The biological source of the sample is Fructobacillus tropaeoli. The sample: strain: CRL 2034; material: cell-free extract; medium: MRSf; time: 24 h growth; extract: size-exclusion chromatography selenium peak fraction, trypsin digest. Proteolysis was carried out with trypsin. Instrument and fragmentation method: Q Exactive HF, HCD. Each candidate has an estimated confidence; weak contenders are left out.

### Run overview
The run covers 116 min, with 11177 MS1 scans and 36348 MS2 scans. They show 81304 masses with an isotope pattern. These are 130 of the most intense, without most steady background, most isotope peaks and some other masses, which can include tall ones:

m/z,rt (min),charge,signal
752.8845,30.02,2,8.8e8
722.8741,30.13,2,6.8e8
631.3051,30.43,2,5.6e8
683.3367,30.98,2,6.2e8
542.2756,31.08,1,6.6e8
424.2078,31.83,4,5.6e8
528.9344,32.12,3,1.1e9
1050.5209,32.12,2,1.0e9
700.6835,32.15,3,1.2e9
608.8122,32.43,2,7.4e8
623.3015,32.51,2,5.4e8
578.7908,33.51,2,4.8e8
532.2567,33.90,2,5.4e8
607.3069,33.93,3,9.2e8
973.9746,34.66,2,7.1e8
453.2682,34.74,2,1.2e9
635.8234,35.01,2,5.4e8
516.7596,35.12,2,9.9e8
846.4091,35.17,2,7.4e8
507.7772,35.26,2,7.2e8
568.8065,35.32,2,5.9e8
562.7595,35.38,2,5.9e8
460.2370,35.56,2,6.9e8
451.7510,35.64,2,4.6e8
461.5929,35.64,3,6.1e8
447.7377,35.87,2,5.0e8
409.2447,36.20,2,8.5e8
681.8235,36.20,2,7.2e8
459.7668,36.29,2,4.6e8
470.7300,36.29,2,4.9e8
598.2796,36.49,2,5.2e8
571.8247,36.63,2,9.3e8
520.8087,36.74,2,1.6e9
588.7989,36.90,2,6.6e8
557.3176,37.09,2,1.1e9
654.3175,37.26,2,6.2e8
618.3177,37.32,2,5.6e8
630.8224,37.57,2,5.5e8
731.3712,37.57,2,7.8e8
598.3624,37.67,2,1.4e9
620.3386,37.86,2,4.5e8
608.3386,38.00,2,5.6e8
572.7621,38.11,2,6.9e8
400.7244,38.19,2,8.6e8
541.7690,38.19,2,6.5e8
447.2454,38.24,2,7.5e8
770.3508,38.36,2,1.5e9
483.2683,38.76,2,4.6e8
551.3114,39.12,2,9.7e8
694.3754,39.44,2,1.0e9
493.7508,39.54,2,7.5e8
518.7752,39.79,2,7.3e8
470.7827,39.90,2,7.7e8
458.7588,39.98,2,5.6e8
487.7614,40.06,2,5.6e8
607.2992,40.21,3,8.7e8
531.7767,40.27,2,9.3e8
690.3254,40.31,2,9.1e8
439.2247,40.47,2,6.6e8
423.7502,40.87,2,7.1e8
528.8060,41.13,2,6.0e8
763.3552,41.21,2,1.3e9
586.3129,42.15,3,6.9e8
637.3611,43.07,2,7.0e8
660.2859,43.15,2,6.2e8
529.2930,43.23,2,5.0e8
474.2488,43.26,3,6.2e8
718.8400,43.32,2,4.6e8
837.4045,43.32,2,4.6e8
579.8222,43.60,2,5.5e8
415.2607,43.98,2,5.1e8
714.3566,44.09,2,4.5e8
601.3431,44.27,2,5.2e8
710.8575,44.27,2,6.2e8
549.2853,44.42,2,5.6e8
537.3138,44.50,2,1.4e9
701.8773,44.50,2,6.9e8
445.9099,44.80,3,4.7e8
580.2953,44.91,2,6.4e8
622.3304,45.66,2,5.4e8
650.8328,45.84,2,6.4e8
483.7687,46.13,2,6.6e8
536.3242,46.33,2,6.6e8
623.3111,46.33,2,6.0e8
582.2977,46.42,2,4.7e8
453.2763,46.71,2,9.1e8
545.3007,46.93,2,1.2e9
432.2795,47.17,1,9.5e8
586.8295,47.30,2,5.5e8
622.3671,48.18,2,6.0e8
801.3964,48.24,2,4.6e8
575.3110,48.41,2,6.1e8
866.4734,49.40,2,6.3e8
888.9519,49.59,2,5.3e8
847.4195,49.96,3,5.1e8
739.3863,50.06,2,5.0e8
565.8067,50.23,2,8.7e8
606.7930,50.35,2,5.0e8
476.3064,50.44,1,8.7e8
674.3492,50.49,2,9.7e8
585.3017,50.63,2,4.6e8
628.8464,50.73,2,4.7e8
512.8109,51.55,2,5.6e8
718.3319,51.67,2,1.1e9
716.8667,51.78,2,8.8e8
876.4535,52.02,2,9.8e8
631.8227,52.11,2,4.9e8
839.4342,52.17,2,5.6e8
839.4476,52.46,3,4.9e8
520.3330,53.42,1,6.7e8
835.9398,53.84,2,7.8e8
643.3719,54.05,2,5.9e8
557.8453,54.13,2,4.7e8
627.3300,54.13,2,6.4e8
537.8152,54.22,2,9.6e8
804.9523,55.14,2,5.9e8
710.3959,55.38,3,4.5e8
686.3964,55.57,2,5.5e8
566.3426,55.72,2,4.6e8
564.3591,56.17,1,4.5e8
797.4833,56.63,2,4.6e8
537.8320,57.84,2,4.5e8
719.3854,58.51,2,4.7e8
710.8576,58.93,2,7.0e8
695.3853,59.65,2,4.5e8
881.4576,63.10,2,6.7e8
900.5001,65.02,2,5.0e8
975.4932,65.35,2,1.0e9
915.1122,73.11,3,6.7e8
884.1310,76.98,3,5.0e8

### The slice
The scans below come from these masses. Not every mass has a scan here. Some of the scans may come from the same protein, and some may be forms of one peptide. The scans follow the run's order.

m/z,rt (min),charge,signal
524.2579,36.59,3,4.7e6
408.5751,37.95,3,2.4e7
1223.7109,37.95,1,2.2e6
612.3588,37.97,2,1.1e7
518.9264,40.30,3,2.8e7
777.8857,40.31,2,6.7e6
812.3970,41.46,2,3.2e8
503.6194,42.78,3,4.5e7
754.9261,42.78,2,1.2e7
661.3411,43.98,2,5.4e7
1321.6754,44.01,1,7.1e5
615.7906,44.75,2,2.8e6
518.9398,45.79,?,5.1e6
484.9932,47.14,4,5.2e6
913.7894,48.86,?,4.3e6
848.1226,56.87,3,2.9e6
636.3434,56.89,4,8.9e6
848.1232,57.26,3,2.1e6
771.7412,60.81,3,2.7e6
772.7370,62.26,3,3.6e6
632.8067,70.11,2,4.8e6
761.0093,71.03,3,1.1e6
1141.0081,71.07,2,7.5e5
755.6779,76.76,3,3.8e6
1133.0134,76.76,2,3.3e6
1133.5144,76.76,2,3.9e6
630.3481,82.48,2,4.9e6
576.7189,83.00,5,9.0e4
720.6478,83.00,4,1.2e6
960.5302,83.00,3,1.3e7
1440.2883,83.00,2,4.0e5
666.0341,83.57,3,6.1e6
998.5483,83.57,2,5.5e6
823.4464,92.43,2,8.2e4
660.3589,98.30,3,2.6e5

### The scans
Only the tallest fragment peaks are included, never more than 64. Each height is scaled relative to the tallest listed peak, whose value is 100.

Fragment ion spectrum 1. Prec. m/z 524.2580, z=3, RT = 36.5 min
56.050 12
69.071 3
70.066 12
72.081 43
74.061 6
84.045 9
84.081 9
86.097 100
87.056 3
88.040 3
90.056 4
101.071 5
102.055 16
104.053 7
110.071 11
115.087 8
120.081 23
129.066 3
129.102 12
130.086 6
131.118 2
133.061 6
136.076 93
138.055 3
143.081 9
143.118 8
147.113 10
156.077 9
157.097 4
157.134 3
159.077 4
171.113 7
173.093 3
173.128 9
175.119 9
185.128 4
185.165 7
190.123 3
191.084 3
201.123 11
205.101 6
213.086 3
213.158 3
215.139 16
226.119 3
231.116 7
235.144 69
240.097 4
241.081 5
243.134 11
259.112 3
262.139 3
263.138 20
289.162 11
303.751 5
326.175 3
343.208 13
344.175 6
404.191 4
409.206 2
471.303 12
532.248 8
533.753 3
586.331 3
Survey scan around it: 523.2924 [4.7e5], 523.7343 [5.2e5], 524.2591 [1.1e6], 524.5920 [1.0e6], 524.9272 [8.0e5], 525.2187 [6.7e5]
Ion assignments: y1 +R 175.119, y3 +PA 343.208, y4 +K 471.303, y5 +D 586.331, y9 2+ 533.753, b2 +YV 263.138, a2 235.144, int. VI-CO 185.165, int. VI 213.158, int. IE-CO 215.139, int. IE 243.134, P immonium 70.066, V immonium 72.081, T immonium 74.061, E-H2O immonium 84.045, K-NH3 immonium 84.081, L/I immonium 86.097, D immonium 88.040, E immonium 102.055, M immonium 104.053, Y immonium 136.076
Proposed peptide: YVIETMTM[+15.9949]DKPAR
Match probability: 0.50
Alternative assignments: YVIETM[+15.9949]TMDKPAR 0.50
From: Or a related oxidoreductase (FadH2) (R53137_KAKDMLNK_01326, A0ABM9MZJ6)

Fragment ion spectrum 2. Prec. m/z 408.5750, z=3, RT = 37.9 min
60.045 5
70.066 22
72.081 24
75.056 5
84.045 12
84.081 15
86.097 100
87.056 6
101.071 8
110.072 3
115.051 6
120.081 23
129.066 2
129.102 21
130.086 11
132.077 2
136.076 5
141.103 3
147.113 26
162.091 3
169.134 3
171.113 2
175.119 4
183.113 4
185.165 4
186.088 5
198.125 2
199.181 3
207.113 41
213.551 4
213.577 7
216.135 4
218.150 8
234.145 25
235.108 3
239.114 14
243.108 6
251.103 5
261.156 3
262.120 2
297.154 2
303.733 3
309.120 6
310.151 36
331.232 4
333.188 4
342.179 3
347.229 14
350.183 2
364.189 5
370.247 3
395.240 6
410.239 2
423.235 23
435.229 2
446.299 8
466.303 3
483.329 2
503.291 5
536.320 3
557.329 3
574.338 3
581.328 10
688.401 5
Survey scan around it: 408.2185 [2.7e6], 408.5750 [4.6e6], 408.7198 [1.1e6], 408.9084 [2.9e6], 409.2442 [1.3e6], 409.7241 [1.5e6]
Ion assignments: y1 +K 147.113, y2 +S 234.145, y3 +L 347.229, y4 +V 446.299, y7 +GGQ 688.401, b2 +TH 239.114, b3 +A 310.151, b4 +I 423.235, b5 +L 536.320, y1-H2O 129.102, y1-NH3 130.086, y2-H2O 216.135, y5-NH3 557.329, a4 395.240, int. GG-CO 87.056, int. GG 115.051, int. LG 171.113, int. GQ 186.088, int. GGQ 243.108, int. GGQV 342.179, S immonium 60.045, V immonium 72.081, Q-NH3 immonium 84.045, K-NH3 immonium 84.081, L/I immonium 86.097, Q immonium 101.071, H immonium 110.072
Proposed peptide: THAILGGQVLSK
Match probability: 0.99
From: Or a related oxidoreductase (FadH2) (R53137_KAKDMLNK_01326, A0ABM9MZJ6)

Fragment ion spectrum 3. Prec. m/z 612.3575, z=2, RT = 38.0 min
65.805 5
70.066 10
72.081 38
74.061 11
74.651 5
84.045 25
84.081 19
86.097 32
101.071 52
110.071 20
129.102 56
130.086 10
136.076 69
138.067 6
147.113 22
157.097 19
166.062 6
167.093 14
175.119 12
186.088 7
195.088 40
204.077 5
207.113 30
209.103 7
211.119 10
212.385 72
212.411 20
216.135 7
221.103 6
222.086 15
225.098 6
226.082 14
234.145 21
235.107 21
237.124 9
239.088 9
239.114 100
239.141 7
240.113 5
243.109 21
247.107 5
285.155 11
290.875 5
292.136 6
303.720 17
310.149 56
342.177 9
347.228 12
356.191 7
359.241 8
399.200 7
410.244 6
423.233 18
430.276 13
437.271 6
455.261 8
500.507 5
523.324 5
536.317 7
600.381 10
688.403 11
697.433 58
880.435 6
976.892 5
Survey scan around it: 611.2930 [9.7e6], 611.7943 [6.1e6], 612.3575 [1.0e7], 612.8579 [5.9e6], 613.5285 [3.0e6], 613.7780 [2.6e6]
The same neutral mass as scan 2, at another charge and at about the same time. The peaks in common include scan 2's b2, b3, b4, b5, y1, y2, y3 and y7.
Ion assignments: y1 +K 147.113, y2 +S 234.145, y3 +L 347.228, y7 688.403, b2 +TH 239.114, b3 +A 310.149, b4 +I 423.233, b5 +L 536.317, y1-H2O 129.102, y1-NH3 130.086, y2-H2O 216.135, b2-H2O 221.103, b3-H2O 292.136, a1 74.061, a2 211.119, int. GGQ 243.109, int. GQV 285.155, int. GGQV 342.177, int. LGGQ 356.191, V immonium 72.081, Q-NH3 immonium 84.045, K-NH3 immonium 84.081, L/I immonium 86.097, Q immonium 101.071, H immonium 110.071
Proposed peptide: THAILGGQVLSK
Match probability: 0.99
From: Or a related oxidoreductase (FadH2) (R53137_KAKDMLNK_01326, A0ABM9MZJ6)

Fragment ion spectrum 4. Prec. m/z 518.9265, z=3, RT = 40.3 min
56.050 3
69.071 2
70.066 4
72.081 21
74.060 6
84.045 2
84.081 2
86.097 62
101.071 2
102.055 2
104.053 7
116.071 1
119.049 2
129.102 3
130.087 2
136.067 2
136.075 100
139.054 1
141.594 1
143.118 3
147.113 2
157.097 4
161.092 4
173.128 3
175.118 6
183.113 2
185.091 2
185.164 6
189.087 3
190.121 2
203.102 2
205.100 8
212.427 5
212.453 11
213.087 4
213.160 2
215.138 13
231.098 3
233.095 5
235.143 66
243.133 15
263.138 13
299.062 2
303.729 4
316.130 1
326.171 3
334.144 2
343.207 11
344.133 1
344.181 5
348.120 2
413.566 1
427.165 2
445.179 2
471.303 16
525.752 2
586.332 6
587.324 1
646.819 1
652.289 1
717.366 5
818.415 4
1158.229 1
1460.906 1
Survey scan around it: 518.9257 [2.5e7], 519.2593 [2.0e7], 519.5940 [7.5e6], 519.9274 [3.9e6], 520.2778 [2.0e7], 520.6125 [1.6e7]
Ion assignments: y1 +R 175.118, y3 +PA 343.207, y4 +K 471.303, y5 +D 586.332, y6 +M 717.366, y7 +T 818.415, y9 2+ +TM 525.752, y11 2+ +IE 646.819, b2 +YV 263.138, a2 235.143, int. VI-CO 185.164, int. ET-CO 203.102, int. TM-CO 205.100, int. ET-H2O 213.087, int. VI 213.160, int. IE-CO 215.138, int. ET 231.098, int. TM 233.095, int. IE 243.133, int. TMT-H2O 316.130, int. IET-H2O 326.171, int. TMT 334.144, int. IET 344.181, int. TMD 348.120, P immonium 70.066, V immonium 72.081, T immonium 74.060, E-H2O immonium 84.045, K-NH3 immonium 84.081, L/I immonium 86.097, E immonium 102.055, M immonium 104.053, Y immonium 136.075
Proposed peptide: YVIETMTMDKPAR
Match probability: 0.99
From: Or a related oxidoreductase (FadH2) (R53137_KAKDMLNK_01326, A0ABM9MZJ6)

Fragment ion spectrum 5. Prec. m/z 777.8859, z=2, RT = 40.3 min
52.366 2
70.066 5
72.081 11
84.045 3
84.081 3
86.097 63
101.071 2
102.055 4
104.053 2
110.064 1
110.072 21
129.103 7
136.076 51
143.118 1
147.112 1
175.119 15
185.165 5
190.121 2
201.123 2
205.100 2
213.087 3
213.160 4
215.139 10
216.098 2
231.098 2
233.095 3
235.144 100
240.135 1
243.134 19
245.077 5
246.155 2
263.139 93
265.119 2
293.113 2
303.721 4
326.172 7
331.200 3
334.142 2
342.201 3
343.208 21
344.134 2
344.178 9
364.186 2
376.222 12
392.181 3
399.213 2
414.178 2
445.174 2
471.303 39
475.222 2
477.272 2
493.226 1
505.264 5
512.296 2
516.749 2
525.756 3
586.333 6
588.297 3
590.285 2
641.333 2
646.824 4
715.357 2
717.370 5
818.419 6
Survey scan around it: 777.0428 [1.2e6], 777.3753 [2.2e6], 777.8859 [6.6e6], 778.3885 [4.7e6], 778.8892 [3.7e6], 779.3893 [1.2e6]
The same neutral mass as scan 4, in a different charge state and at about the same time. Shared peaks include scan 4's y1, y3, y4, y5, y6, y7, y9 2+ and y11 2+.
Ion assignments: y1 +R 175.119, y2 +A 246.155, y3 +P 343.208, y4 +K 471.303, y5 +D 586.333, y6 +M 717.370, y7 +T 818.419, y9 2+ +TM 525.756, y11 2+ +IE 646.824, b2 +YV 263.139, b3 +I 376.222, b4 +E 505.264, y9-H2O 2+ 516.749, b5-H2O 588.297, a2 235.144, a4 477.272, int. VI-CO 185.165, int. TM-CO 205.100, int. ET-H2O 213.087, int. VI 213.160, int. IE-CO 215.139, int. ET 231.098, int. TM 233.095, int. IE 243.134, int. TMT 334.142, int. VIE 342.201, int. IETM 475.222, P immonium 70.066, V immonium 72.081, E-H2O immonium 84.045, K-NH3 immonium 84.081, L/I immonium 86.097, E immonium 102.055, M immonium 104.053, Y immonium 136.076
Proposed peptide: YVIETMTMDKPAR
Match probability: 0.99
From: Or a related oxidoreductase (FadH2) (R53137_KAKDMLNK_01326, A0ABM9MZJ6)

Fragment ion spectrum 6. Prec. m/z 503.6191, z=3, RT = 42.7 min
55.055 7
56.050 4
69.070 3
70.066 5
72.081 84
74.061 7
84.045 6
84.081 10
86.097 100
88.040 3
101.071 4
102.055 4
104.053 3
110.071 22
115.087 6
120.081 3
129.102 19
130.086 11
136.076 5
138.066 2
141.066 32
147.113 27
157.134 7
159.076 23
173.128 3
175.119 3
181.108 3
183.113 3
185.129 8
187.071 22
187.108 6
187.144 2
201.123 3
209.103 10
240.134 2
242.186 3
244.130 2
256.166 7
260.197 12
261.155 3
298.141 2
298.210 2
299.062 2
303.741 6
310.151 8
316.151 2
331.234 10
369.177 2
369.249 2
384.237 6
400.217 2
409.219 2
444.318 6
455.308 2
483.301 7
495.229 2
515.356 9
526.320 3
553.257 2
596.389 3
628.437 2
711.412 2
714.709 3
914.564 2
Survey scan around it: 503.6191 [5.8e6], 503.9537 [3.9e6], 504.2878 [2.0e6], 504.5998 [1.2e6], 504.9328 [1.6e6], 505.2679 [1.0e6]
Ion assignments: y1 +K 147.113, y1 2+ 74.061, y2 +I 260.197, y3 +A 331.234, y4 +L 444.318, y5 +A 515.356, y6 +I 628.437, y9 +ANT 914.564, y10 2+ +H 526.320, b2 +AD 187.071, b6 2+ 298.141, y1-H2O 129.102, y1-NH3 130.086, y2-H2O 242.186, b4-H2O 369.177, a2 159.076, int. IA-CO 157.134, int. VT-CO 173.128, int. AH-CO 181.108, int. VT-H2O 183.113, int. IA 185.129, int. VT 201.123, int. AH 209.103, int. ALA 256.166, int. IAL 298.210, int. TAH 310.151, int. DVT 316.151, int. IALA 369.249, int. ANTI 400.217, int. VTAH 409.219, V immonium 72.081, K-NH3 immonium 84.081, L/I immonium 86.097, D immonium 88.040, H immonium 110.071
Proposed peptide: ADVTAHANTIALAIK
Match probability: 0.99
From: Or a related oxidoreductase (FadH2) (R53137_KAKDMLNK_01326, A0ABM9MZJ6)

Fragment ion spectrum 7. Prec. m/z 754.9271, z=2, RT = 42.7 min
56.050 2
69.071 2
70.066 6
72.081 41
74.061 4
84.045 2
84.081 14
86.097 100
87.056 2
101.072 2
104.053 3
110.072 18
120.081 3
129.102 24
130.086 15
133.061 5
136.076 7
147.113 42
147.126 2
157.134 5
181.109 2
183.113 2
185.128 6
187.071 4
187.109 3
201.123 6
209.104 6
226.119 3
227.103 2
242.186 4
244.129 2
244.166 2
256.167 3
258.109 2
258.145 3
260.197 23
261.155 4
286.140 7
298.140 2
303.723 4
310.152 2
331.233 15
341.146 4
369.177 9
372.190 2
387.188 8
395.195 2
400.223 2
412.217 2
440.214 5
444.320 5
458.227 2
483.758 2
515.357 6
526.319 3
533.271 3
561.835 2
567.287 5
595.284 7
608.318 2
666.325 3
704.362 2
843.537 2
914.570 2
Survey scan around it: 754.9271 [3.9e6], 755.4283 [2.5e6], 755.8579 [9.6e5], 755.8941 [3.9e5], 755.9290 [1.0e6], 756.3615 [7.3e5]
The same neutral mass as scan 6, in a different charge state and at about the same time. The peaks in common include that scan's b2, y1, y2, y3, y4, y5, y9 and y10 2+.
Ion assignments: y1 +K 147.113, y2 +I 260.197, y3 +A 331.233, y4 +L 444.320, y5 +A 515.357, y8 +NTI 843.537, y9 +A 914.570, y10 2+ +H 526.319, y11 2+ +A 561.835, b2 +AD 187.071, b3 +V 286.140, b4 +T 387.188, b5 +A 458.227, b6 +H 595.284, b7 +A 666.325, b11 2+ 533.271, y1-H2O 129.102, y1-NH3 130.086, y2-H2O 242.186, b4-H2O 369.177, b5-H2O 440.214, a3 258.145, a6 567.287, int. IA-CO 157.134, int. AH-CO 181.109, int. VT-H2O 183.113, int. IA 185.128, int. VT 201.123, int. AH 209.104, int. ALA 256.167, int. TAH 310.152, int. ANTI 400.223, V immonium 72.081, T immonium 74.061, K-NH3 immonium 84.081, L/I immonium 86.097, N immonium 87.056, H immonium 110.072
Proposed peptide: ADVTAHANTIALAIK
Match probability: 0.99
From: Or a related oxidoreductase (FadH2) (R53137_KAKDMLNK_01326, A0ABM9MZJ6)

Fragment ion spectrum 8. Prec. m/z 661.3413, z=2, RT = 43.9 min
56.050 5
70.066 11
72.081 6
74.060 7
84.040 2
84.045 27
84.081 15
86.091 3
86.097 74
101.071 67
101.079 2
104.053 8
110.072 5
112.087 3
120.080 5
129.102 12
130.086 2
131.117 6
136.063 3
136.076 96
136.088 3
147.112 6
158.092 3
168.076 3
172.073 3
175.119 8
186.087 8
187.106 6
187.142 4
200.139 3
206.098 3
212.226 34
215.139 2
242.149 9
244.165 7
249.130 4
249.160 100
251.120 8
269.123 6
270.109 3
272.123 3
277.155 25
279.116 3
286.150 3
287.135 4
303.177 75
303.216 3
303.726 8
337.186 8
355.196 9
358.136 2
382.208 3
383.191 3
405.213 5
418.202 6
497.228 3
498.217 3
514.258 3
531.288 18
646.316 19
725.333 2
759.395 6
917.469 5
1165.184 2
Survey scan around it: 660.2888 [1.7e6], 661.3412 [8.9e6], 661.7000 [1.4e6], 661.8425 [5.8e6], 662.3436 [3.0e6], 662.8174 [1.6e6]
Ion assignments: y1 +R 175.119, y2 +Q 303.177, y3 +D 418.202, y4 +L 531.288, y5 +D 646.316, y6 +I 759.395, y8 +GT 917.469, b2 +YL 277.155, b3 +Q 405.213, y1-NH3 158.092, y2-NH3 286.150, y4-NH3 514.258, a2 249.160, int. QG 186.087, int. TI-CO 187.142, int. TI 215.139, int. LQ 242.149, int. QGT-H2O 269.123, int. QGT 287.135, T immonium 74.060, Q-NH3 immonium 84.045, L/I immonium 86.097, Q immonium 101.071, R-NH3 immonium 112.087, Y immonium 136.076
Proposed peptide: YLQGTIDLDQR
Match probability: 0.99
From: Or a related oxidoreductase (FadH2) (R53137_KAKDMLNK_01326, A0ABM9MZJ6)

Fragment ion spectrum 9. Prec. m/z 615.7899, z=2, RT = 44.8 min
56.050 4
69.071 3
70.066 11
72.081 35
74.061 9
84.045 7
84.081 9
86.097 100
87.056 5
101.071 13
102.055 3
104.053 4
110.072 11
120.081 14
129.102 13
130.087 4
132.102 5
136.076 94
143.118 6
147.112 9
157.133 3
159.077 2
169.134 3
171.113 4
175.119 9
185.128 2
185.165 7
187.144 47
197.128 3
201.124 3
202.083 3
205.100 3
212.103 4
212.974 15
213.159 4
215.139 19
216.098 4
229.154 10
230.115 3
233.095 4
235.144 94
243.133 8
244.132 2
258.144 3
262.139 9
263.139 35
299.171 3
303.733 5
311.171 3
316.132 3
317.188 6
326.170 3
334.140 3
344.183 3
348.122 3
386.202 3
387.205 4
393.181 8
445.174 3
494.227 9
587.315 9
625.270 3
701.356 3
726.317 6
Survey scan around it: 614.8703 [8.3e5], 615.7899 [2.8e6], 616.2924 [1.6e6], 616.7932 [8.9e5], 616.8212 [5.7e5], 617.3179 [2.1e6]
Relative to scan 5, this peptide measures about 324.19 Da lighter. Recurring here: scan 5's b2. Shifted by that mass: scan 5's y4 to 147.112 (y1 here), y5 to 262.139 (y2 here), y6 to 393.181 (y3 here), y7 to 494.227 (y4 here).
Ion assignments: y1 +K 147.112, y2 +D 262.139, y3 +M 393.181, y4 +T 494.227, y5 +M 625.270, y6 +T 726.317, b2 +YV 263.139, y1-H2O 129.102, y1-NH3 130.087, y2-H2O 244.132, a2 235.144, int. VI-CO 185.165, int. TM-CO 205.100, int. VI 213.159, int. IE-CO 215.139, int. TM 233.095, int. IE 243.133, int. TMT-H2O 316.132, int. IET-H2O 326.170, int. TMT 334.140, int. IET 344.183, int. TMD 348.122, V immonium 72.081, T immonium 74.061, E-H2O immonium 84.045, K-NH3 immonium 84.081, L/I immonium 86.097, E immonium 102.055, M immonium 104.053, Y immonium 136.076
Proposed peptide: YVIETMTMDK
Match probability: 0.90
From: Or a related oxidoreductase (FadH2) (R53137_KAKDMLNK_01326, A0ABM9MZJ6)

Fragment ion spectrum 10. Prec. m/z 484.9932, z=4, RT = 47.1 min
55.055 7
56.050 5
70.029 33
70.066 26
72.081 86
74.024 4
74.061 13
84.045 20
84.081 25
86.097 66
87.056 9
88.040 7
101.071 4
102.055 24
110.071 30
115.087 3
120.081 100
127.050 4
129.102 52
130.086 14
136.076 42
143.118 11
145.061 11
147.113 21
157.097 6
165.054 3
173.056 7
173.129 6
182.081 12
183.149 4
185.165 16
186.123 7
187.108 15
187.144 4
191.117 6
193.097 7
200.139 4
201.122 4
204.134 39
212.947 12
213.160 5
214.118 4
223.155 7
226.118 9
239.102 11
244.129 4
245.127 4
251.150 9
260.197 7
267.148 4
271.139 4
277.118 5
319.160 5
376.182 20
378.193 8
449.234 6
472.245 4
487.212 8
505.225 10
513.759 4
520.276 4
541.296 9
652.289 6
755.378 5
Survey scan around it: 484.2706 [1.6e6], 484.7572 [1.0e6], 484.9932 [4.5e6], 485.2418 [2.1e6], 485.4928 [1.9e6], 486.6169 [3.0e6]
Ion assignments: y1 +K 147.113, y1 2+ 74.061, y2 +G 204.134, y3 +D 319.160, y4 +G 376.182, y5 +E 505.225, y6 +F 652.289, b2 +N[+0.9840]G 173.056, b9 2+ 472.245, y1-H2O 129.102, y1-NH3 130.086, y2-H2O 186.123, y2-NH3 187.108, y5-H2O 487.212, b10-H2O 2+ 513.759, a1 88.040, a2 145.061, a3 244.129, int. GV 157.097, int. TV-CO 173.129, int. TV 201.122, int. VN 214.118, int. LH-CO 223.155, int. LH 251.150, int. GVN 271.139, int. FE 277.118, V immonium 72.081, E-H2O immonium 84.045, K-NH3 immonium 84.081, L/I immonium 86.097, N immonium 87.056, E immonium 102.055, H immonium 110.071, F immonium 120.081
Proposed peptide: N[+0.9840]GVNLHLGHTVAAFEGDGK
Match probability: 0.85
From: Or a related oxidoreductase (FadH2) (R53137_KAKDMLNK_01326, A0ABM9MZJ6)

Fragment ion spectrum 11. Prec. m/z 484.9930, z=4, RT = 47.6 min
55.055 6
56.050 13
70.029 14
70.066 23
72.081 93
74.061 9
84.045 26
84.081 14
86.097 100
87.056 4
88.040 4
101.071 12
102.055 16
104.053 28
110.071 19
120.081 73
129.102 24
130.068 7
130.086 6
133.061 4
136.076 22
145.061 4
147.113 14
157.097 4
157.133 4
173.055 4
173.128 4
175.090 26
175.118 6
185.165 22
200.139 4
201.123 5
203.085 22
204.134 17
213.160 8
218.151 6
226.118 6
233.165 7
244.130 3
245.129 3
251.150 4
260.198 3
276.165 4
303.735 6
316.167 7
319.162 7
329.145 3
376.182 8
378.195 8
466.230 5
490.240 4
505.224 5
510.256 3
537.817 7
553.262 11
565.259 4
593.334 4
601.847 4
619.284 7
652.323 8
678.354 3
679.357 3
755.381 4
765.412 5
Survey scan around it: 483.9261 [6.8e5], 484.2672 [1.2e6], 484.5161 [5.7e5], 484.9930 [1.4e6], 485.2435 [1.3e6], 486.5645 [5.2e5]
Ion assignments: y1 +K 147.113, y1 2+ 74.061, y2 +G 204.134, y3 +D 319.162, y4 +G 376.182, y5 +E 505.224, b2 +N[+0.9840]G 173.055, y1-H2O 129.102, y1-NH3 130.086, b6-NH3 619.284, a1 88.040, a2 145.061, a3 244.130, int. GV 157.097, int. TV-CO 173.128, int. TV 201.123, int. LH 251.150, V immonium 72.081, E-H2O immonium 84.045, K-NH3 immonium 84.081, L/I immonium 86.097, N immonium 87.056, E immonium 102.055, H immonium 110.071, F immonium 120.081
Proposed peptide: N[+0.9840]GVNLHLGHTVAAFEGDGK
Match probability: 0.45
From: Or a related oxidoreductase (FadH2) (R53137_KAKDMLNK_01326, A0ABM9MZJ6), if the peptide is right

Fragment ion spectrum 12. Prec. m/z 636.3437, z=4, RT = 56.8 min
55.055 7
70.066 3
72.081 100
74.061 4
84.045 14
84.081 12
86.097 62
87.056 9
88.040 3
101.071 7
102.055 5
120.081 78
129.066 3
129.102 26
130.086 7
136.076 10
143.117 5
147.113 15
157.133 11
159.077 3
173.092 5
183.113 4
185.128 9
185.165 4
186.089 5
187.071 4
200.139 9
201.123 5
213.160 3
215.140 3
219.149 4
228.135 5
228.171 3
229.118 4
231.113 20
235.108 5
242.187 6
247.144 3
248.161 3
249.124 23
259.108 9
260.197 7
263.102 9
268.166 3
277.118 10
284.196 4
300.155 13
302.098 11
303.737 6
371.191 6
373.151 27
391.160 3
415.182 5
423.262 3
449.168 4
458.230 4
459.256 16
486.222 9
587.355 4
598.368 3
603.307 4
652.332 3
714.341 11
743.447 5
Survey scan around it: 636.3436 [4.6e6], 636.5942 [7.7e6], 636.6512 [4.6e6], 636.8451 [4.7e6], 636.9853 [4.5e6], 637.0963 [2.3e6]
Ion assignments: y1 +K 147.113, y1 2+ 74.061, y2 +T 248.161, y4 +PN 459.256, y5 +K 587.355, y7 +GV 743.447, b2 +VK 228.171, b4 +DD 458.230, b7 +AGQ 714.341, y1-H2O 129.102, y1-NH3 130.086, y3-NH3 2+ 173.092, int. AG 129.066, int. LA-CO 157.133, int. DA-CO 159.077, int. LA 185.128, int. IV-CO 185.165, int. GQ 186.089, int. DA 187.071, int. QV-CO 200.139, int. DL-CO 201.123, int. IV 213.160, int. VF-CO 219.149, int. QV 228.135, int. DL 229.118, int. FD-CO 235.108, int. VF 247.144, int. FD 263.102, int. AIV 284.196, int. ADL 300.155, int. DDA 302.098, int. ADLA 371.191, int. DADL 415.182, int. FDAD 449.168, P immonium 70.066, V immonium 72.081, Q-NH3 immonium 84.045, K-NH3 immonium 84.081, L/I immonium 86.097, N immonium 87.056, D immonium 88.040, Q immonium 101.071, F immonium 120.081
Proposed peptide: VKDDAGQVFDADLAIVAAGVKPNTK
Match probability: 0.90
From: Or a related oxidoreductase (FadH2) (R53137_KAKDMLNK_01326, A0ABM9MZJ6)

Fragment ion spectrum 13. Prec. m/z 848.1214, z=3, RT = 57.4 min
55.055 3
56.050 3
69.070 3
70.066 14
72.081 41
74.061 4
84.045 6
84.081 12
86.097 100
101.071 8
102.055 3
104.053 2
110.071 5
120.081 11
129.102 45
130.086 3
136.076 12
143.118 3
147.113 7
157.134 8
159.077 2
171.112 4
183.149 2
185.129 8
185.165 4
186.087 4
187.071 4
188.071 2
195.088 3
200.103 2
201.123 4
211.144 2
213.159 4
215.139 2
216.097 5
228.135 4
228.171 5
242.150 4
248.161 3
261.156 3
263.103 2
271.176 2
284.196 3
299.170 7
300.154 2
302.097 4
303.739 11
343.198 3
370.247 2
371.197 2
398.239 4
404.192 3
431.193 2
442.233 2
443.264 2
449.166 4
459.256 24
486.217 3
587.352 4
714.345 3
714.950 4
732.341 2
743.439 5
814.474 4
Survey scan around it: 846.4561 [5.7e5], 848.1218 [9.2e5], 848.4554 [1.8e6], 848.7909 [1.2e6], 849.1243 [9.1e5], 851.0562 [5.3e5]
The same neutral mass as scan 12, in a different charge state. Shared peaks include scan 12's b2, b7, y1, y1 2+, y2, y4, y5 and y7.
Ion assignments: y1 +K 147.113, y1 2+ 74.061, y2 +T 248.161, y4 +PN 459.256, y5 +K 587.352, y7 +GV 743.439, y8 +A 814.474, y9 2+ +A 443.264, b2 +VK 228.171, b3 +D 343.198, b7 714.345, y1-H2O 129.102, y1-NH3 130.086, y4-NH3 442.233, b2-NH3 211.144, int. VA-CO 143.118, int. LA-CO 157.134, int. DA-CO 159.077, int. VA 171.112, int. LA 185.129, int. IV-CO 185.165, int. GQ 186.087, int. DA 187.071, int. AAG 200.103, int. IV 213.159, int. NT 216.097, int. QV 228.135, int. VAA 242.150, int. FD 263.103, int. AIV 284.196, int. VAAG 299.170, int. ADL 300.154, int. DDA 302.097, int. FDAD 449.166, P immonium 70.066, V immonium 72.081, Q-NH3 immonium 84.045, K-NH3 immonium 84.081, L/I immonium 86.097, Q immonium 101.071, F immonium 120.081
Proposed peptide: VKDDAGQVFDADLAIVAAGVKPNTK
Match probability: 0.90
From: Or a related oxidoreductase (FadH2) (R53137_KAKDMLNK_01326, A0ABM9MZJ6)

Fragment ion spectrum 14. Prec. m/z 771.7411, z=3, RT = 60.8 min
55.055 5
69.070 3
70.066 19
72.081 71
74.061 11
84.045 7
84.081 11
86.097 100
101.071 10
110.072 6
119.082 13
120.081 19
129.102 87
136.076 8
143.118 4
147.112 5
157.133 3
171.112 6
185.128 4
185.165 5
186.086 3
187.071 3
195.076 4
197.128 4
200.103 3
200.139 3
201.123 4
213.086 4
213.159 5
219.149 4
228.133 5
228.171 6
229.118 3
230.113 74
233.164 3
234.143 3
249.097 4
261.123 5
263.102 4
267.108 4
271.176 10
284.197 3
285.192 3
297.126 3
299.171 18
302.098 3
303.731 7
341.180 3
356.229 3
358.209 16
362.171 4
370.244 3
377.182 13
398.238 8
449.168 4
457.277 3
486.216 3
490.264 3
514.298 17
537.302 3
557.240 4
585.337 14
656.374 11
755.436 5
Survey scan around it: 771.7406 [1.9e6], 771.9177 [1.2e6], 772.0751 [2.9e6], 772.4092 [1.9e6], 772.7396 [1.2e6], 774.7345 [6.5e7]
Relative to scan 13, this peptide measures about 229.14 Da lighter. The peaks in common include scan 13's b2. Shifted by that mass: scan 13's y4 to 230.113 (y2 here), y5 to 358.209 (y3 here), y7 to 514.298 (y5 here), y8 to 585.337 (y6 here).
Ion assignments: y2 +PN 230.113, y3 +K 358.209, y4 +V 457.277, y5 +G 514.298, y6 +A 585.337, y7 +A 656.374, y8 +V 755.436, b2 +VK 228.171, y2-NH3 213.086, y3-NH3 341.180, int. VA-CO 143.118, int. LA-CO 157.133, int. VA 171.112, int. LA 185.128, int. IV-CO 185.165, int. GQ 186.086, int. DA 187.071, int. AAG 200.103, int. QV-CO 200.139, int. DL-CO 201.123, int. IV 213.159, int. QV 228.133, int. DL 229.118, int. FD 263.102, int. AIV 284.197, int. GVK 285.192, int. VAAG 299.171, int. DDA 302.098, int. AGVK 356.229, int. VFD 362.171, int. FDAD 449.168, P immonium 70.066, V immonium 72.081, Q-NH3 immonium 84.045, K-NH3 immonium 84.081, L/I immonium 86.097, Q immonium 101.071, F immonium 120.081
Proposed peptide: VKDDAGQVFDADLAIVAAGVKPN
Match probability: 0.90
From: Or a related oxidoreductase (FadH2) (R53137_KAKDMLNK_01326, A0ABM9MZJ6)

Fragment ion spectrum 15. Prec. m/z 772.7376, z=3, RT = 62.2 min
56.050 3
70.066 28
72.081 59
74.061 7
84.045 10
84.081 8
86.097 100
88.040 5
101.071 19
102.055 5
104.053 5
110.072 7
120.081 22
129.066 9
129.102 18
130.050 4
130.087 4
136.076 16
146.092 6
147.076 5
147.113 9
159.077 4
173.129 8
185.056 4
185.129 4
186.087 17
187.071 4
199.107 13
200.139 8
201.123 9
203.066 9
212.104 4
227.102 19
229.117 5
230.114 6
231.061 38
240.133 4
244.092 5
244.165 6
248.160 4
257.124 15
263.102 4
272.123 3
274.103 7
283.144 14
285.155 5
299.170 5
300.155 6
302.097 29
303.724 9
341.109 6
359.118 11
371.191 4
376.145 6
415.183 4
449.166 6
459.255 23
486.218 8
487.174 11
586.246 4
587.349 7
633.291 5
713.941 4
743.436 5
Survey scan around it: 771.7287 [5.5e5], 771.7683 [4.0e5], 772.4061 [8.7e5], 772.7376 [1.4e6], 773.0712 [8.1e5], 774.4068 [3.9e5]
Ion assignments: y1 +K 147.113, y1 2+ 74.061, y2 +T 248.160, y4 +PN 459.255, y5 +K 587.349, y7 +GV 743.436, b2 +DD 231.061, b3 +A 302.097, b4 +G 359.118, b5 +Q 487.174, b6 +V 586.246, y1-H2O 129.102, y1-NH3 130.087, b4-H2O 341.109, a1 88.040, a2 203.066, a3 274.103, int. AG 129.066, int. DA-CO 159.077, int. LA 185.129, int. GQ 186.087, int. DA 187.071, int. DL-CO 201.123, int. PN 212.104, int. DL 229.117, int. DAG 244.092, int. AGQ 257.124, int. FD 263.102, int. GQV 285.155, int. VAAG 299.170, int. ADL 300.155, int. ADLA 371.191, int. DADL 415.183, int. FDAD 449.166, P immonium 70.066, V immonium 72.081, Q-NH3 immonium 84.045, K-NH3 immonium 84.081, L/I immonium 86.097, Q immonium 101.071, F immonium 120.081
Proposed peptide: DDAGQVFDADLAIVAAGVKPNTK as its M+1 isotope
Match probability: 0.90
From: Or a related oxidoreductase (FadH2) (R53137_KAKDMLNK_01326, A0ABM9MZJ6)

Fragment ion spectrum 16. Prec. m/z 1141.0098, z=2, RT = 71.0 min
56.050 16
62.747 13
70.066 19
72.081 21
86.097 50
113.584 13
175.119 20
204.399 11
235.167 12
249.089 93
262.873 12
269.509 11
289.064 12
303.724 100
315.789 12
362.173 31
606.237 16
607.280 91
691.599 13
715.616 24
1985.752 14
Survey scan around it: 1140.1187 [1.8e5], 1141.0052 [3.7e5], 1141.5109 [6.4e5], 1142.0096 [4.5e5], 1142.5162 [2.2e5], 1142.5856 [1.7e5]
Ion assignments: y1 +R 175.119, y5 607.280, b2 +M[+15.9949]T 249.089, b3 +L 362.173, b5 +ED 606.237, P immonium 70.066, L/I immonium 86.097
Proposed peptide: M[+15.9949]TLEDLAEADFFFQPGYDR
Match probability: 0.90
From: Or a related oxidoreductase (FadH2) (R53137_KAKDMLNK_01326, A0ABM9MZJ6)

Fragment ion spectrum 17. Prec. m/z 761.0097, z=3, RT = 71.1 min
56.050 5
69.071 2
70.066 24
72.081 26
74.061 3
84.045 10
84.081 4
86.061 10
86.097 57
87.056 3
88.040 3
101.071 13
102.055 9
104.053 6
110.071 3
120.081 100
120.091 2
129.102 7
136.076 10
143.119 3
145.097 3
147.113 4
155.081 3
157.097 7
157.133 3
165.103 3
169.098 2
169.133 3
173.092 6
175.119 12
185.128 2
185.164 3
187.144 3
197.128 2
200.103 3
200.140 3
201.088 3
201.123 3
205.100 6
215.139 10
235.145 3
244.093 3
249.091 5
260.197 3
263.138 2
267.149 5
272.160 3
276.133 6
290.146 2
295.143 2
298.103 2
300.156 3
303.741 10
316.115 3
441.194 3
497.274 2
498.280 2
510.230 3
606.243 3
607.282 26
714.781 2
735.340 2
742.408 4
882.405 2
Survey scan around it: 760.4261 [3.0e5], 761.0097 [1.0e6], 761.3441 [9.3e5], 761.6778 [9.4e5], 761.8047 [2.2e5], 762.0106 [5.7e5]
The same neutral mass as scan 16, in a different charge state and at about the same time. Recurring here: that scan's b2, b5, y1 and y5.
Ion assignments: y1 +R 175.119, y2 +D 290.146, y4 +GY 510.230, y5 +P 607.282, y6 +Q 735.340, y7 +F 882.405, b2 +M[+15.9949]T 249.091, b5 +LED 606.243, y5-H2O 2+ 295.143, int. PG 155.081, int. LA-CO 157.133, int. AE-CO 173.092, int. LA 185.128, int. TL-CO 187.144, int. TL-H2O 197.128, int. AE 201.088, int. TL 215.139, int. FQ 276.133, int. EAD-H2O 298.103, int. DLA 300.156, int. EAD 316.115, P immonium 70.066, T immonium 74.061, E-H2O immonium 84.045, L/I immonium 86.097, D immonium 88.040, Q immonium 101.071, E immonium 102.055, M immonium 104.053, F immonium 120.081, Y immonium 136.076
Proposed peptide: M[+15.9949]TLEDLAEADFFFQPGYDR
Match probability: 0.90
From: Or a related oxidoreductase (FadH2) (R53137_KAKDMLNK_01326, A0ABM9MZJ6)

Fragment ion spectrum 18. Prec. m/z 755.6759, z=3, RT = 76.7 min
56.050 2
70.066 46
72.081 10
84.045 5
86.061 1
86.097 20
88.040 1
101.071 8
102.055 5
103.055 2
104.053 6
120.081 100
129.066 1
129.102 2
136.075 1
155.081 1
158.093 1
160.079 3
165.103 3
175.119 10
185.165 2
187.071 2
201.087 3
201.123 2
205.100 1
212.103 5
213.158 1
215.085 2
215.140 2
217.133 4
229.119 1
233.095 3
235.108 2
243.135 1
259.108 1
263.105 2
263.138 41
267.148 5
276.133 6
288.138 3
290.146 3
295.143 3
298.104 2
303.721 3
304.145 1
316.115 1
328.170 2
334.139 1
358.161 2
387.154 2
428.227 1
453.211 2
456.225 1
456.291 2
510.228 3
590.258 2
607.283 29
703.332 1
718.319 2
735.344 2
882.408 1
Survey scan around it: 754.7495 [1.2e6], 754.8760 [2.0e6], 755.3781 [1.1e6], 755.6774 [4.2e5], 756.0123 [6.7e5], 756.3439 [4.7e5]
Compared with scan 16, the neutral mass is about 16.00 Da lighter. Shared peaks include scan 16's y1 and y5. Moved by the same mass: that scan's b2 to 233.095.
Ion assignments: y1 +R 175.119, y2 +D 290.146, y3 +Y 453.211, y4 +G 510.228, y5 +P 607.283, y5 2+ 304.145, y6 +Q 735.344, y7 +F 882.408, b2 +MT 233.095, b6 703.332, y1-NH3 158.093, y5-H2O 2+ 295.143, y6-NH3 718.319, b2-H2O 215.085, b3-H2O 328.170, a2 205.100, int. PG 155.081, int. AD 187.071, int. AE 201.087, int. DL-CO 201.123, int. TL 215.140, int. DL 229.119, int. DF-CO 235.108, int. LE 243.135, int. DF 263.105, int. FQ 276.133, int. EAD-H2O 298.104, int. EAD 316.115, int. ADF 334.139, int. LED 358.161, int. AEAD 387.154, P immonium 70.066, E-H2O immonium 84.045, L/I immonium 86.097, D immonium 88.040, Q immonium 101.071, E immonium 102.055, M immonium 104.053, F immonium 120.081, Y immonium 136.075
Proposed peptide: MTLEDLAEADFFFQPGYDR
Match probability: 0.99
From: Or a related oxidoreductase (FadH2) (R53137_KAKDMLNK_01326, A0ABM9MZJ6)

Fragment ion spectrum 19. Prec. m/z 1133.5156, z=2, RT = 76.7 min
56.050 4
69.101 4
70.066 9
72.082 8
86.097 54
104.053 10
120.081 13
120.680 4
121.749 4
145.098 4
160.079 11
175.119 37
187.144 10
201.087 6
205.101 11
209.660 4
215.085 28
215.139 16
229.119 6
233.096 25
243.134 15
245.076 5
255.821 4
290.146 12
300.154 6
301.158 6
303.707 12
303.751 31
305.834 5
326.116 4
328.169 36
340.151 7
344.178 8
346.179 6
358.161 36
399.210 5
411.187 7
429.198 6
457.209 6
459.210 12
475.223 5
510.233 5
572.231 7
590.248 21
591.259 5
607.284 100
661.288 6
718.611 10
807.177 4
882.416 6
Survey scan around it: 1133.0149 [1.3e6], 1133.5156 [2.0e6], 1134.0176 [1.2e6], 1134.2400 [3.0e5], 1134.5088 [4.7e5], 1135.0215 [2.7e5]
Ion assignments: y1 +R 175.119, y2 +D 290.146, y4 +GY 510.233, y5 +P 607.284, y7 +FQ 882.416, b2 +MT 233.096, b3 +L 346.179, b4 +E 475.223, b5 +D 590.248, b2-H2O 215.085, b3-H2O 328.169, b4-H2O 457.209, a2 205.101, int. TL-CO 187.144, int. AE 201.087, int. TL 215.139, int. DL 229.119, int. LE 243.134, int. ED 245.076, int. DLA 300.154, int. LED-H2O 340.151, int. LED 358.161, int. EDLA 429.198, int. TLED 459.210, P immonium 70.066, L/I immonium 86.097, M immonium 104.053, F immonium 120.081
Proposed peptide: MTLEDLAEADFFFQPGYDR as its M+1 isotope
Match probability: 0.99
From: Or a related oxidoreductase (FadH2) (R53137_KAKDMLNK_01326, A0ABM9MZJ6)

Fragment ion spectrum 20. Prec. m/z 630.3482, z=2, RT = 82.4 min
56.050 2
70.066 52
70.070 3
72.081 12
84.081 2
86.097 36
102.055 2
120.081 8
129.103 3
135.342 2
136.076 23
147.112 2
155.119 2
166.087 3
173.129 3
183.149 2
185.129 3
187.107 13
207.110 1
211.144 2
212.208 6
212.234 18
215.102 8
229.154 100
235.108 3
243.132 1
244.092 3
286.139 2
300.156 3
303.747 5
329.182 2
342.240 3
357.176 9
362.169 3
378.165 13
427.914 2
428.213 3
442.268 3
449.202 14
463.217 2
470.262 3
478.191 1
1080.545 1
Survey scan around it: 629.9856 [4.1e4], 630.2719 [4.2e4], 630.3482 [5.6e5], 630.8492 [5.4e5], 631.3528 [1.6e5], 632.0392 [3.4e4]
Ion assignments: y2 +PL 229.154, y3 +L 342.240, b2 +DV 215.102, b3 +Y 378.165, b4 +A 449.202, y2-H2O 211.144, a2 187.107, int. AI 185.129, int. YA-CO 207.110, int. YA 235.108, int. GDA 244.092, int. IGD 286.139, int. DAI 300.156, int. AIGD 357.176, P immonium 70.066, V immonium 72.081, L/I immonium 86.097, Y immonium 136.076
Proposed peptide: DVYAIGDAILPL
Match probability: 0.55
From: Or a related oxidoreductase (FadH2) (R53137_KAKDMLNK_01326, A0ABM9MZJ6), if the peptide is right

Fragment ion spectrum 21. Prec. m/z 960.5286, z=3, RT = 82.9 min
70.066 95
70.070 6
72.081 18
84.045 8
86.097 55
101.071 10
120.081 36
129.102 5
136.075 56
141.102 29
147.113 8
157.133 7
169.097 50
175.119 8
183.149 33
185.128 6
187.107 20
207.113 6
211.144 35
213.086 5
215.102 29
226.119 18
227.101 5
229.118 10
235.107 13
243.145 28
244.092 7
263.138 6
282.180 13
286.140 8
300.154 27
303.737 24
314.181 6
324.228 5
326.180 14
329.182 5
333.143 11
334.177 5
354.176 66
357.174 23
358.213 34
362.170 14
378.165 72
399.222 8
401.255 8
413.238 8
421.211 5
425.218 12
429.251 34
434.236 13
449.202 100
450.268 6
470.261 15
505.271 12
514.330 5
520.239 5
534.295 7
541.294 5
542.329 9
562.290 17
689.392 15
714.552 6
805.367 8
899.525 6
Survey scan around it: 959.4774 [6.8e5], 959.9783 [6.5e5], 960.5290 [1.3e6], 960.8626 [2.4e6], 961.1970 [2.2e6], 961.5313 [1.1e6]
Ion assignments: y1 +R 175.119, y4 +STA 434.236, y5 +A 505.271, y7 +AL 689.392, y9 +PI 899.525, y9 2+ 450.268, b2 +DV 215.102, b3 +Y 378.165, b4 +A 449.202, b5 +I 562.290, b8 +GDA 805.367, a2 187.107, a4 421.211, int. AP-CO 141.102, int. AI-CO 157.133, int. AP 169.097, int. LP-CO 183.149, int. AI 185.128, int. YA-CO 207.113, int. LP 211.144, int. QP 226.119, int. YA 235.107, int. GDA 244.092, int. VY 263.138, int. API 282.180, int. IGD 286.140, int. DAI 300.154, int. ILP 324.228, int. VYA 334.177, int. PAGQ 354.176, int. AIGD 357.174, int. PLF 358.213, int. DAIL 413.238, int. PLFA 429.251, P immonium 70.066, V immonium 72.081, Q-NH3 immonium 84.045, L/I immonium 86.097, Q immonium 101.071, F immonium 120.081, Y immonium 136.075
Proposed peptide: DVYAIGDAILPLFAPAGQPAPIALASTAR
Match probability: 0.90
From: Or a related oxidoreductase (FadH2) (R53137_KAKDMLNK_01326, A0ABM9MZJ6)

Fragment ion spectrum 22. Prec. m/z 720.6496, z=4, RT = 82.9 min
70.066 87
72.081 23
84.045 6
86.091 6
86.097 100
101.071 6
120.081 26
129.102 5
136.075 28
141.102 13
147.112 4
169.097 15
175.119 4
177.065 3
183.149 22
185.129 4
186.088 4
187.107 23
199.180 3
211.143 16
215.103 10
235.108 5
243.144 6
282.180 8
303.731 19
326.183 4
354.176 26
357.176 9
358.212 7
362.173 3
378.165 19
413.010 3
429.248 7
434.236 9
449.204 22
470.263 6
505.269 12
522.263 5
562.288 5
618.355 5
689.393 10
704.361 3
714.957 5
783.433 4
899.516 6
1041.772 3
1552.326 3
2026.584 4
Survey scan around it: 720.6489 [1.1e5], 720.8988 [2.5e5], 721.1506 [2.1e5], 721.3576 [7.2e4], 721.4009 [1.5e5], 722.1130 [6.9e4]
Same neutral mass as scan 21, in a different charge state and at about the same time. Recurring here: that scan's b3, b4, b5, y1, y4, y5, y7 and y9.
Ion assignments: y1 +R 175.119, y4 +STA 434.236, y5 +A 505.269, y6 +L 618.355, y7 +A 689.393, y9 +PI 899.516, b2 +DV 215.103, b3 +Y 378.165, b4 +A 449.204, b5 +I 562.288, a2 187.107, int. AP-CO 141.102, int. AP 169.097, int. LP-CO 183.149, int. AI 185.129, int. GQ 186.088, int. LP 211.143, int. YA 235.108, int. API 282.180, int. PAGQ 354.176, int. AIGD 357.176, int. PLF 358.212, int. PLFA 429.248, int. PAGQPA 522.263, P immonium 70.066, V immonium 72.081, Q-NH3 immonium 84.045, L/I immonium 86.097, Q immonium 101.071, F immonium 120.081, Y immonium 136.075
Proposed peptide: DVYAIGDAILPLFAPAGQPAPIALASTAR
Match probability: 0.90
From: Or a related oxidoreductase (FadH2) (R53137_KAKDMLNK_01326, A0ABM9MZJ6)

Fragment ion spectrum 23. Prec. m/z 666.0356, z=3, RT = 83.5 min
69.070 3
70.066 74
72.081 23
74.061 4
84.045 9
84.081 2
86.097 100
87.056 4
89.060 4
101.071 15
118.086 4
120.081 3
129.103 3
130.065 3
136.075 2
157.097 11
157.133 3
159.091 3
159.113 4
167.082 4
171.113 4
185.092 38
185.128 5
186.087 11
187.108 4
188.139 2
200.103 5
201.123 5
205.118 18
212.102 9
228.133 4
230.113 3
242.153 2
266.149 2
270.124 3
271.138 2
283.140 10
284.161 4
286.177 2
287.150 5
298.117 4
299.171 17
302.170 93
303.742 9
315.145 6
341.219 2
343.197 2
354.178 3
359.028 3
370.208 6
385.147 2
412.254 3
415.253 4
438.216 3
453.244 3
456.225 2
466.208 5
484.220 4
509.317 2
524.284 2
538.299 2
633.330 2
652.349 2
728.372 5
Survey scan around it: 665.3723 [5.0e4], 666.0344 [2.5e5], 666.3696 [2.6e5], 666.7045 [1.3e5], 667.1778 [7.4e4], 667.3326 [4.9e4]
Ion assignments: y1 +V 118.086, y2 +S 205.118, y3 +P 302.170, y4 +I 415.253, b2 +QW 315.145, b6 728.372, y2-H2O 187.108, y3-H2O 284.161, b2-NH3 298.117, b3-NH3 385.147, b4-NH3 484.220, a1 101.071, a2 287.150, int. PS-CO 157.097, int. LA-CO 157.133, int. PS-H2O 167.082, int. LG 171.113, int. PS 185.092, int. LA 185.128, int. GQ 186.087, int. AQ 200.103, int. QT-H2O 212.102, int. LN 228.133, int. QT 230.113, int. AAQ 271.138, int. TAL 286.177, int. NLA 299.171, int. LNL 341.219, int. TALG 343.197, int. NLAA 370.208, int. LNLA 412.254, P immonium 70.066, V immonium 72.081, T immonium 74.061, Q-NH3 immonium 84.045, L/I immonium 86.097, N immonium 87.056, W immonium 159.091
Proposed peptide: QWSVLNLAAQTALGQIPSV
Match probability: 0.90
From: Or a related oxidoreductase (FadH2) (R53137_KAKDMLNK_01326, A0ABM9MZJ6)

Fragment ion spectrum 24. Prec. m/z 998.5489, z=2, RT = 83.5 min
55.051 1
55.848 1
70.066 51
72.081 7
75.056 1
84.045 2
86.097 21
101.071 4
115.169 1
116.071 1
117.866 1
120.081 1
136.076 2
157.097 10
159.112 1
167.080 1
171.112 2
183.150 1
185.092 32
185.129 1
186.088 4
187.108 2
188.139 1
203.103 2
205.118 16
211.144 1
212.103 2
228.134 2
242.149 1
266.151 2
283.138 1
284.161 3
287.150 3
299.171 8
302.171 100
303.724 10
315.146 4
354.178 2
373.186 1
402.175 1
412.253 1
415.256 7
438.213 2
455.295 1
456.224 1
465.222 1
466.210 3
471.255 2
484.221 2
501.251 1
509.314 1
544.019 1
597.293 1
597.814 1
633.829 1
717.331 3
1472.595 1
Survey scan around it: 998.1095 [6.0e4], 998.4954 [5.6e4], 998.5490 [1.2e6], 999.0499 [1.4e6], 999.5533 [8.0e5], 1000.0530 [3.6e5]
The same neutral mass as scan 23, at another charge and at about the same time. Recurring here: scan 23's b2, y2, y3 and y4.
Ion assignments: y2 +SV 205.118, y3 +P 302.171, y4 +I 415.256, b2 +QW 315.146, b3 +S 402.175, b4 +V 501.251, y2-H2O 187.108, y3-H2O 284.161, b4-NH3 484.221, b5-NH3 597.293, a1 101.071, a2 287.150, int. PS-CO 157.097, int. PS-H2O 167.080, int. LG 171.112, int. IP-CO 183.150, int. PS 185.092, int. LA 185.129, int. GQ 186.088, int. IP 211.144, int. LN 228.134, int. QI 242.149, int. NLA 299.171, int. WSV 373.186, int. LNLA 412.253, P immonium 70.066, V immonium 72.081, Q-NH3 immonium 84.045, L/I immonium 86.097
Proposed peptide: QWSVLNLAAQTALGQIPSV
Match probability: 0.90
From: Or a related oxidoreductase (FadH2) (R53137_KAKDMLNK_01326, A0ABM9MZJ6)

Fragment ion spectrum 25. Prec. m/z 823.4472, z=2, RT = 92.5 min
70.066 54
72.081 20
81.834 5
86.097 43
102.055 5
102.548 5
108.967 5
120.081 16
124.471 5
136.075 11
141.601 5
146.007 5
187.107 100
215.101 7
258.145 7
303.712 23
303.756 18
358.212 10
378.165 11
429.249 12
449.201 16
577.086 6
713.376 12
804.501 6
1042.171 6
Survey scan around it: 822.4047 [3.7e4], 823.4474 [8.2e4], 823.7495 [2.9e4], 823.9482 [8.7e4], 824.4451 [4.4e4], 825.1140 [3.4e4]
Against scan 21, the neutral mass is about 1233.68 Da lighter. The peaks in common include that scan's b2, b3 and b4.
Ion assignments: y2 +PA 187.107, y3 +A 258.145, b2 +DV 215.101, b3 +Y 378.165, b4 +A 449.201, int. PLF 358.212, int. PLFA 429.249, P immonium 70.066, V immonium 72.081, L/I immonium 86.097, F immonium 120.081, Y immonium 136.075
Proposed peptide: DVYAIGDAILPLFAPA
Match probability: 0.60
From: Or a related oxidoreductase (FadH2) (R53137_KAKDMLNK_01326, A0ABM9MZJ6), if the peptide is right

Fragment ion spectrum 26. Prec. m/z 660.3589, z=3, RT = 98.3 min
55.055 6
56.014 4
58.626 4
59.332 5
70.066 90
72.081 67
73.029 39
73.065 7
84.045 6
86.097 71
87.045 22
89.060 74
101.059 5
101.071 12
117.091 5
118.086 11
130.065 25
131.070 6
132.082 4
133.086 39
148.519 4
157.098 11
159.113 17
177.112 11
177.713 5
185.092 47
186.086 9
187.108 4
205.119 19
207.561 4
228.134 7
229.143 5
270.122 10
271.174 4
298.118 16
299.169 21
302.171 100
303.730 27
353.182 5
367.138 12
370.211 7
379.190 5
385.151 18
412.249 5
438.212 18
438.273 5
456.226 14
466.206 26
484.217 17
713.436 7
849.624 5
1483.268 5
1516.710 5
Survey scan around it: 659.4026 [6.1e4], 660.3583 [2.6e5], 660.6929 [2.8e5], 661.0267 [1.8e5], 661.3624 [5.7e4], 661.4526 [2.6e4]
Against scan 24, the neutral mass is about 17.03 Da lighter. The peaks in common include scan 24's y2 and y3. Shifted by that mass: scan 24's b2 to 298.118, b3 to 385.151, b4 to 484.217.
Ion assignments: y1 +V 118.086, y2 +S 205.119, y3 +P 302.171, b2 +[-17.0265]-QW 298.118, b3 +S 385.151, b4 +V 484.217, y2-H2O 187.108, b3-H2O 367.138, b4-H2O 466.206, a1 84.045, a2 270.122, a4 456.226, int. PS-CO 157.098, int. PS 185.092, int. GQ 186.086, int. LN 228.134, int. NLA 299.169, int. NLAA 370.211, P immonium 70.066, V immonium 72.081, L/I immonium 86.097, Q immonium 101.071
Proposed peptide: [-17.0265]-QWSVLNLAAQTALGQIPSV
Match probability: 0.90
From: Or a related oxidoreductase (FadH2) (R53137_KAKDMLNK_01326, A0ABM9MZJ6)

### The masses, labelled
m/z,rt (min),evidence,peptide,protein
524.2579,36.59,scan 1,YVIETMTM[+15.9949]DKPAR (site uncertain),Or a related oxidoreductase (FadH2) (A0ABM9MZJ6)
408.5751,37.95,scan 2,THAILGGQVLSK,Or a related oxidoreductase (FadH2) (A0ABM9MZJ6)
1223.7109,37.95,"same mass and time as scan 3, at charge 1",THAILGGQVLSK,Or a related oxidoreductase (FadH2) (A0ABM9MZJ6)
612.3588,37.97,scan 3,THAILGGQVLSK,Or a related oxidoreductase (FadH2) (A0ABM9MZJ6)
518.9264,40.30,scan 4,YVIETMTMDKPAR,Or a related oxidoreductase (FadH2) (A0ABM9MZJ6)
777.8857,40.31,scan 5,YVIETMTMDKPAR,Or a related oxidoreductase (FadH2) (A0ABM9MZJ6)
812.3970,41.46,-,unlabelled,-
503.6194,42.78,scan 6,ADVTAHANTIALAIK,Or a related oxidoreductase (FadH2) (A0ABM9MZJ6)
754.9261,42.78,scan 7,ADVTAHANTIALAIK,Or a related oxidoreductase (FadH2) (A0ABM9MZJ6)
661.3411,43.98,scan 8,YLQGTIDLDQR,Or a related oxidoreductase (FadH2) (A0ABM9MZJ6)
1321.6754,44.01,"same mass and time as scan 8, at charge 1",YLQGTIDLDQR,Or a related oxidoreductase (FadH2) (A0ABM9MZJ6)
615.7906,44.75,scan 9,YVIETMTMDK,Or a related oxidoreductase (FadH2) (A0ABM9MZJ6)
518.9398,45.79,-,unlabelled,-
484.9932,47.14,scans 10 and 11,N[+0.9840]GVNLHLGHTVAAFEGDGK,Or a related oxidoreductase (FadH2) (A0ABM9MZJ6)
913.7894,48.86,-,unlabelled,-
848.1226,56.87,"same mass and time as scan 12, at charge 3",VKDDAGQVFDADLAIVAAGVKPNTK,Or a related oxidoreductase (FadH2) (A0ABM9MZJ6)
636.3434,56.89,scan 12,VKDDAGQVFDADLAIVAAGVKPNTK,Or a related oxidoreductase (FadH2) (A0ABM9MZJ6)
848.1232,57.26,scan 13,VKDDAGQVFDADLAIVAAGVKPNTK,Or a related oxidoreductase (FadH2) (A0ABM9MZJ6)
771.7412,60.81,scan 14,VKDDAGQVFDADLAIVAAGVKPN,Or a related oxidoreductase (FadH2) (A0ABM9MZJ6)
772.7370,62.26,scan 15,DDAGQVFDADLAIVAAGVKPNTK as its M+1 isotope,Or a related oxidoreductase (FadH2) (A0ABM9MZJ6)
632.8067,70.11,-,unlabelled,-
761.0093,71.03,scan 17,M[+15.9949]TLEDLAEADFFFQPGYDR,Or a related oxidoreductase (FadH2) (A0ABM9MZJ6)
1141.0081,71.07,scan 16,M[+15.9949]TLEDLAEADFFFQPGYDR,Or a related oxidoreductase (FadH2) (A0ABM9MZJ6)
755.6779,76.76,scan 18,MTLEDLAEADFFFQPGYDR,Or a related oxidoreductase (FadH2) (A0ABM9MZJ6)
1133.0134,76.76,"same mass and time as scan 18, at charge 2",MTLEDLAEADFFFQPGYDR,Or a related oxidoreductase (FadH2) (A0ABM9MZJ6)
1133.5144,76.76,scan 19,MTLEDLAEADFFFQPGYDR as its M+1 isotope,Or a related oxidoreductase (FadH2) (A0ABM9MZJ6)
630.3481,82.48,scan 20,DVYAIGDAILPL (uncertain),"Or a related oxidoreductase (FadH2) (A0ABM9MZJ6), if the peptide is right"
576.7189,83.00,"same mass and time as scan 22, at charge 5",DVYAIGDAILPLFAPAGQPAPIALASTAR,Or a related oxidoreductase (FadH2) (A0ABM9MZJ6)
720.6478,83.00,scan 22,DVYAIGDAILPLFAPAGQPAPIALASTAR,Or a related oxidoreductase (FadH2) (A0ABM9MZJ6)
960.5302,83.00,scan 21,DVYAIGDAILPLFAPAGQPAPIALASTAR,Or a related oxidoreductase (FadH2) (A0ABM9MZJ6)
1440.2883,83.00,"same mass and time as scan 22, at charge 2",DVYAIGDAILPLFAPAGQPAPIALASTAR,Or a related oxidoreductase (FadH2) (A0ABM9MZJ6)
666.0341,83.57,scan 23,QWSVLNLAAQTALGQIPSV,Or a related oxidoreductase (FadH2) (A0ABM9MZJ6)
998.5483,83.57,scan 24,QWSVLNLAAQTALGQIPSV,Or a related oxidoreductase (FadH2) (A0ABM9MZJ6)
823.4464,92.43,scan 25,DVYAIGDAILPLFAPA (uncertain),"Or a related oxidoreductase (FadH2) (A0ABM9MZJ6), if the peptide is right"
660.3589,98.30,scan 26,[-17.0265]-QWSVLNLAAQTALGQIPSV,Or a related oxidoreductase (FadH2) (A0ABM9MZJ6)

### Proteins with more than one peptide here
- Scans 1, 2, 3, 4, 5, 6, 7, 8, 9, 10, 12, 13, 14, 15, 16, 17, 18, 19, 21, 22, 23, 24 and 26: 12 peptides of Or a related oxidoreductase (FadH2) (R53137_KAKDMLNK_01326, A0ABM9MZJ6). These scans cover residues 204-222, 226-261, 276-304, 309-321, 387-413 and 416-453 of its 453 residues. Scans 11, 20 and 25 may belong here too.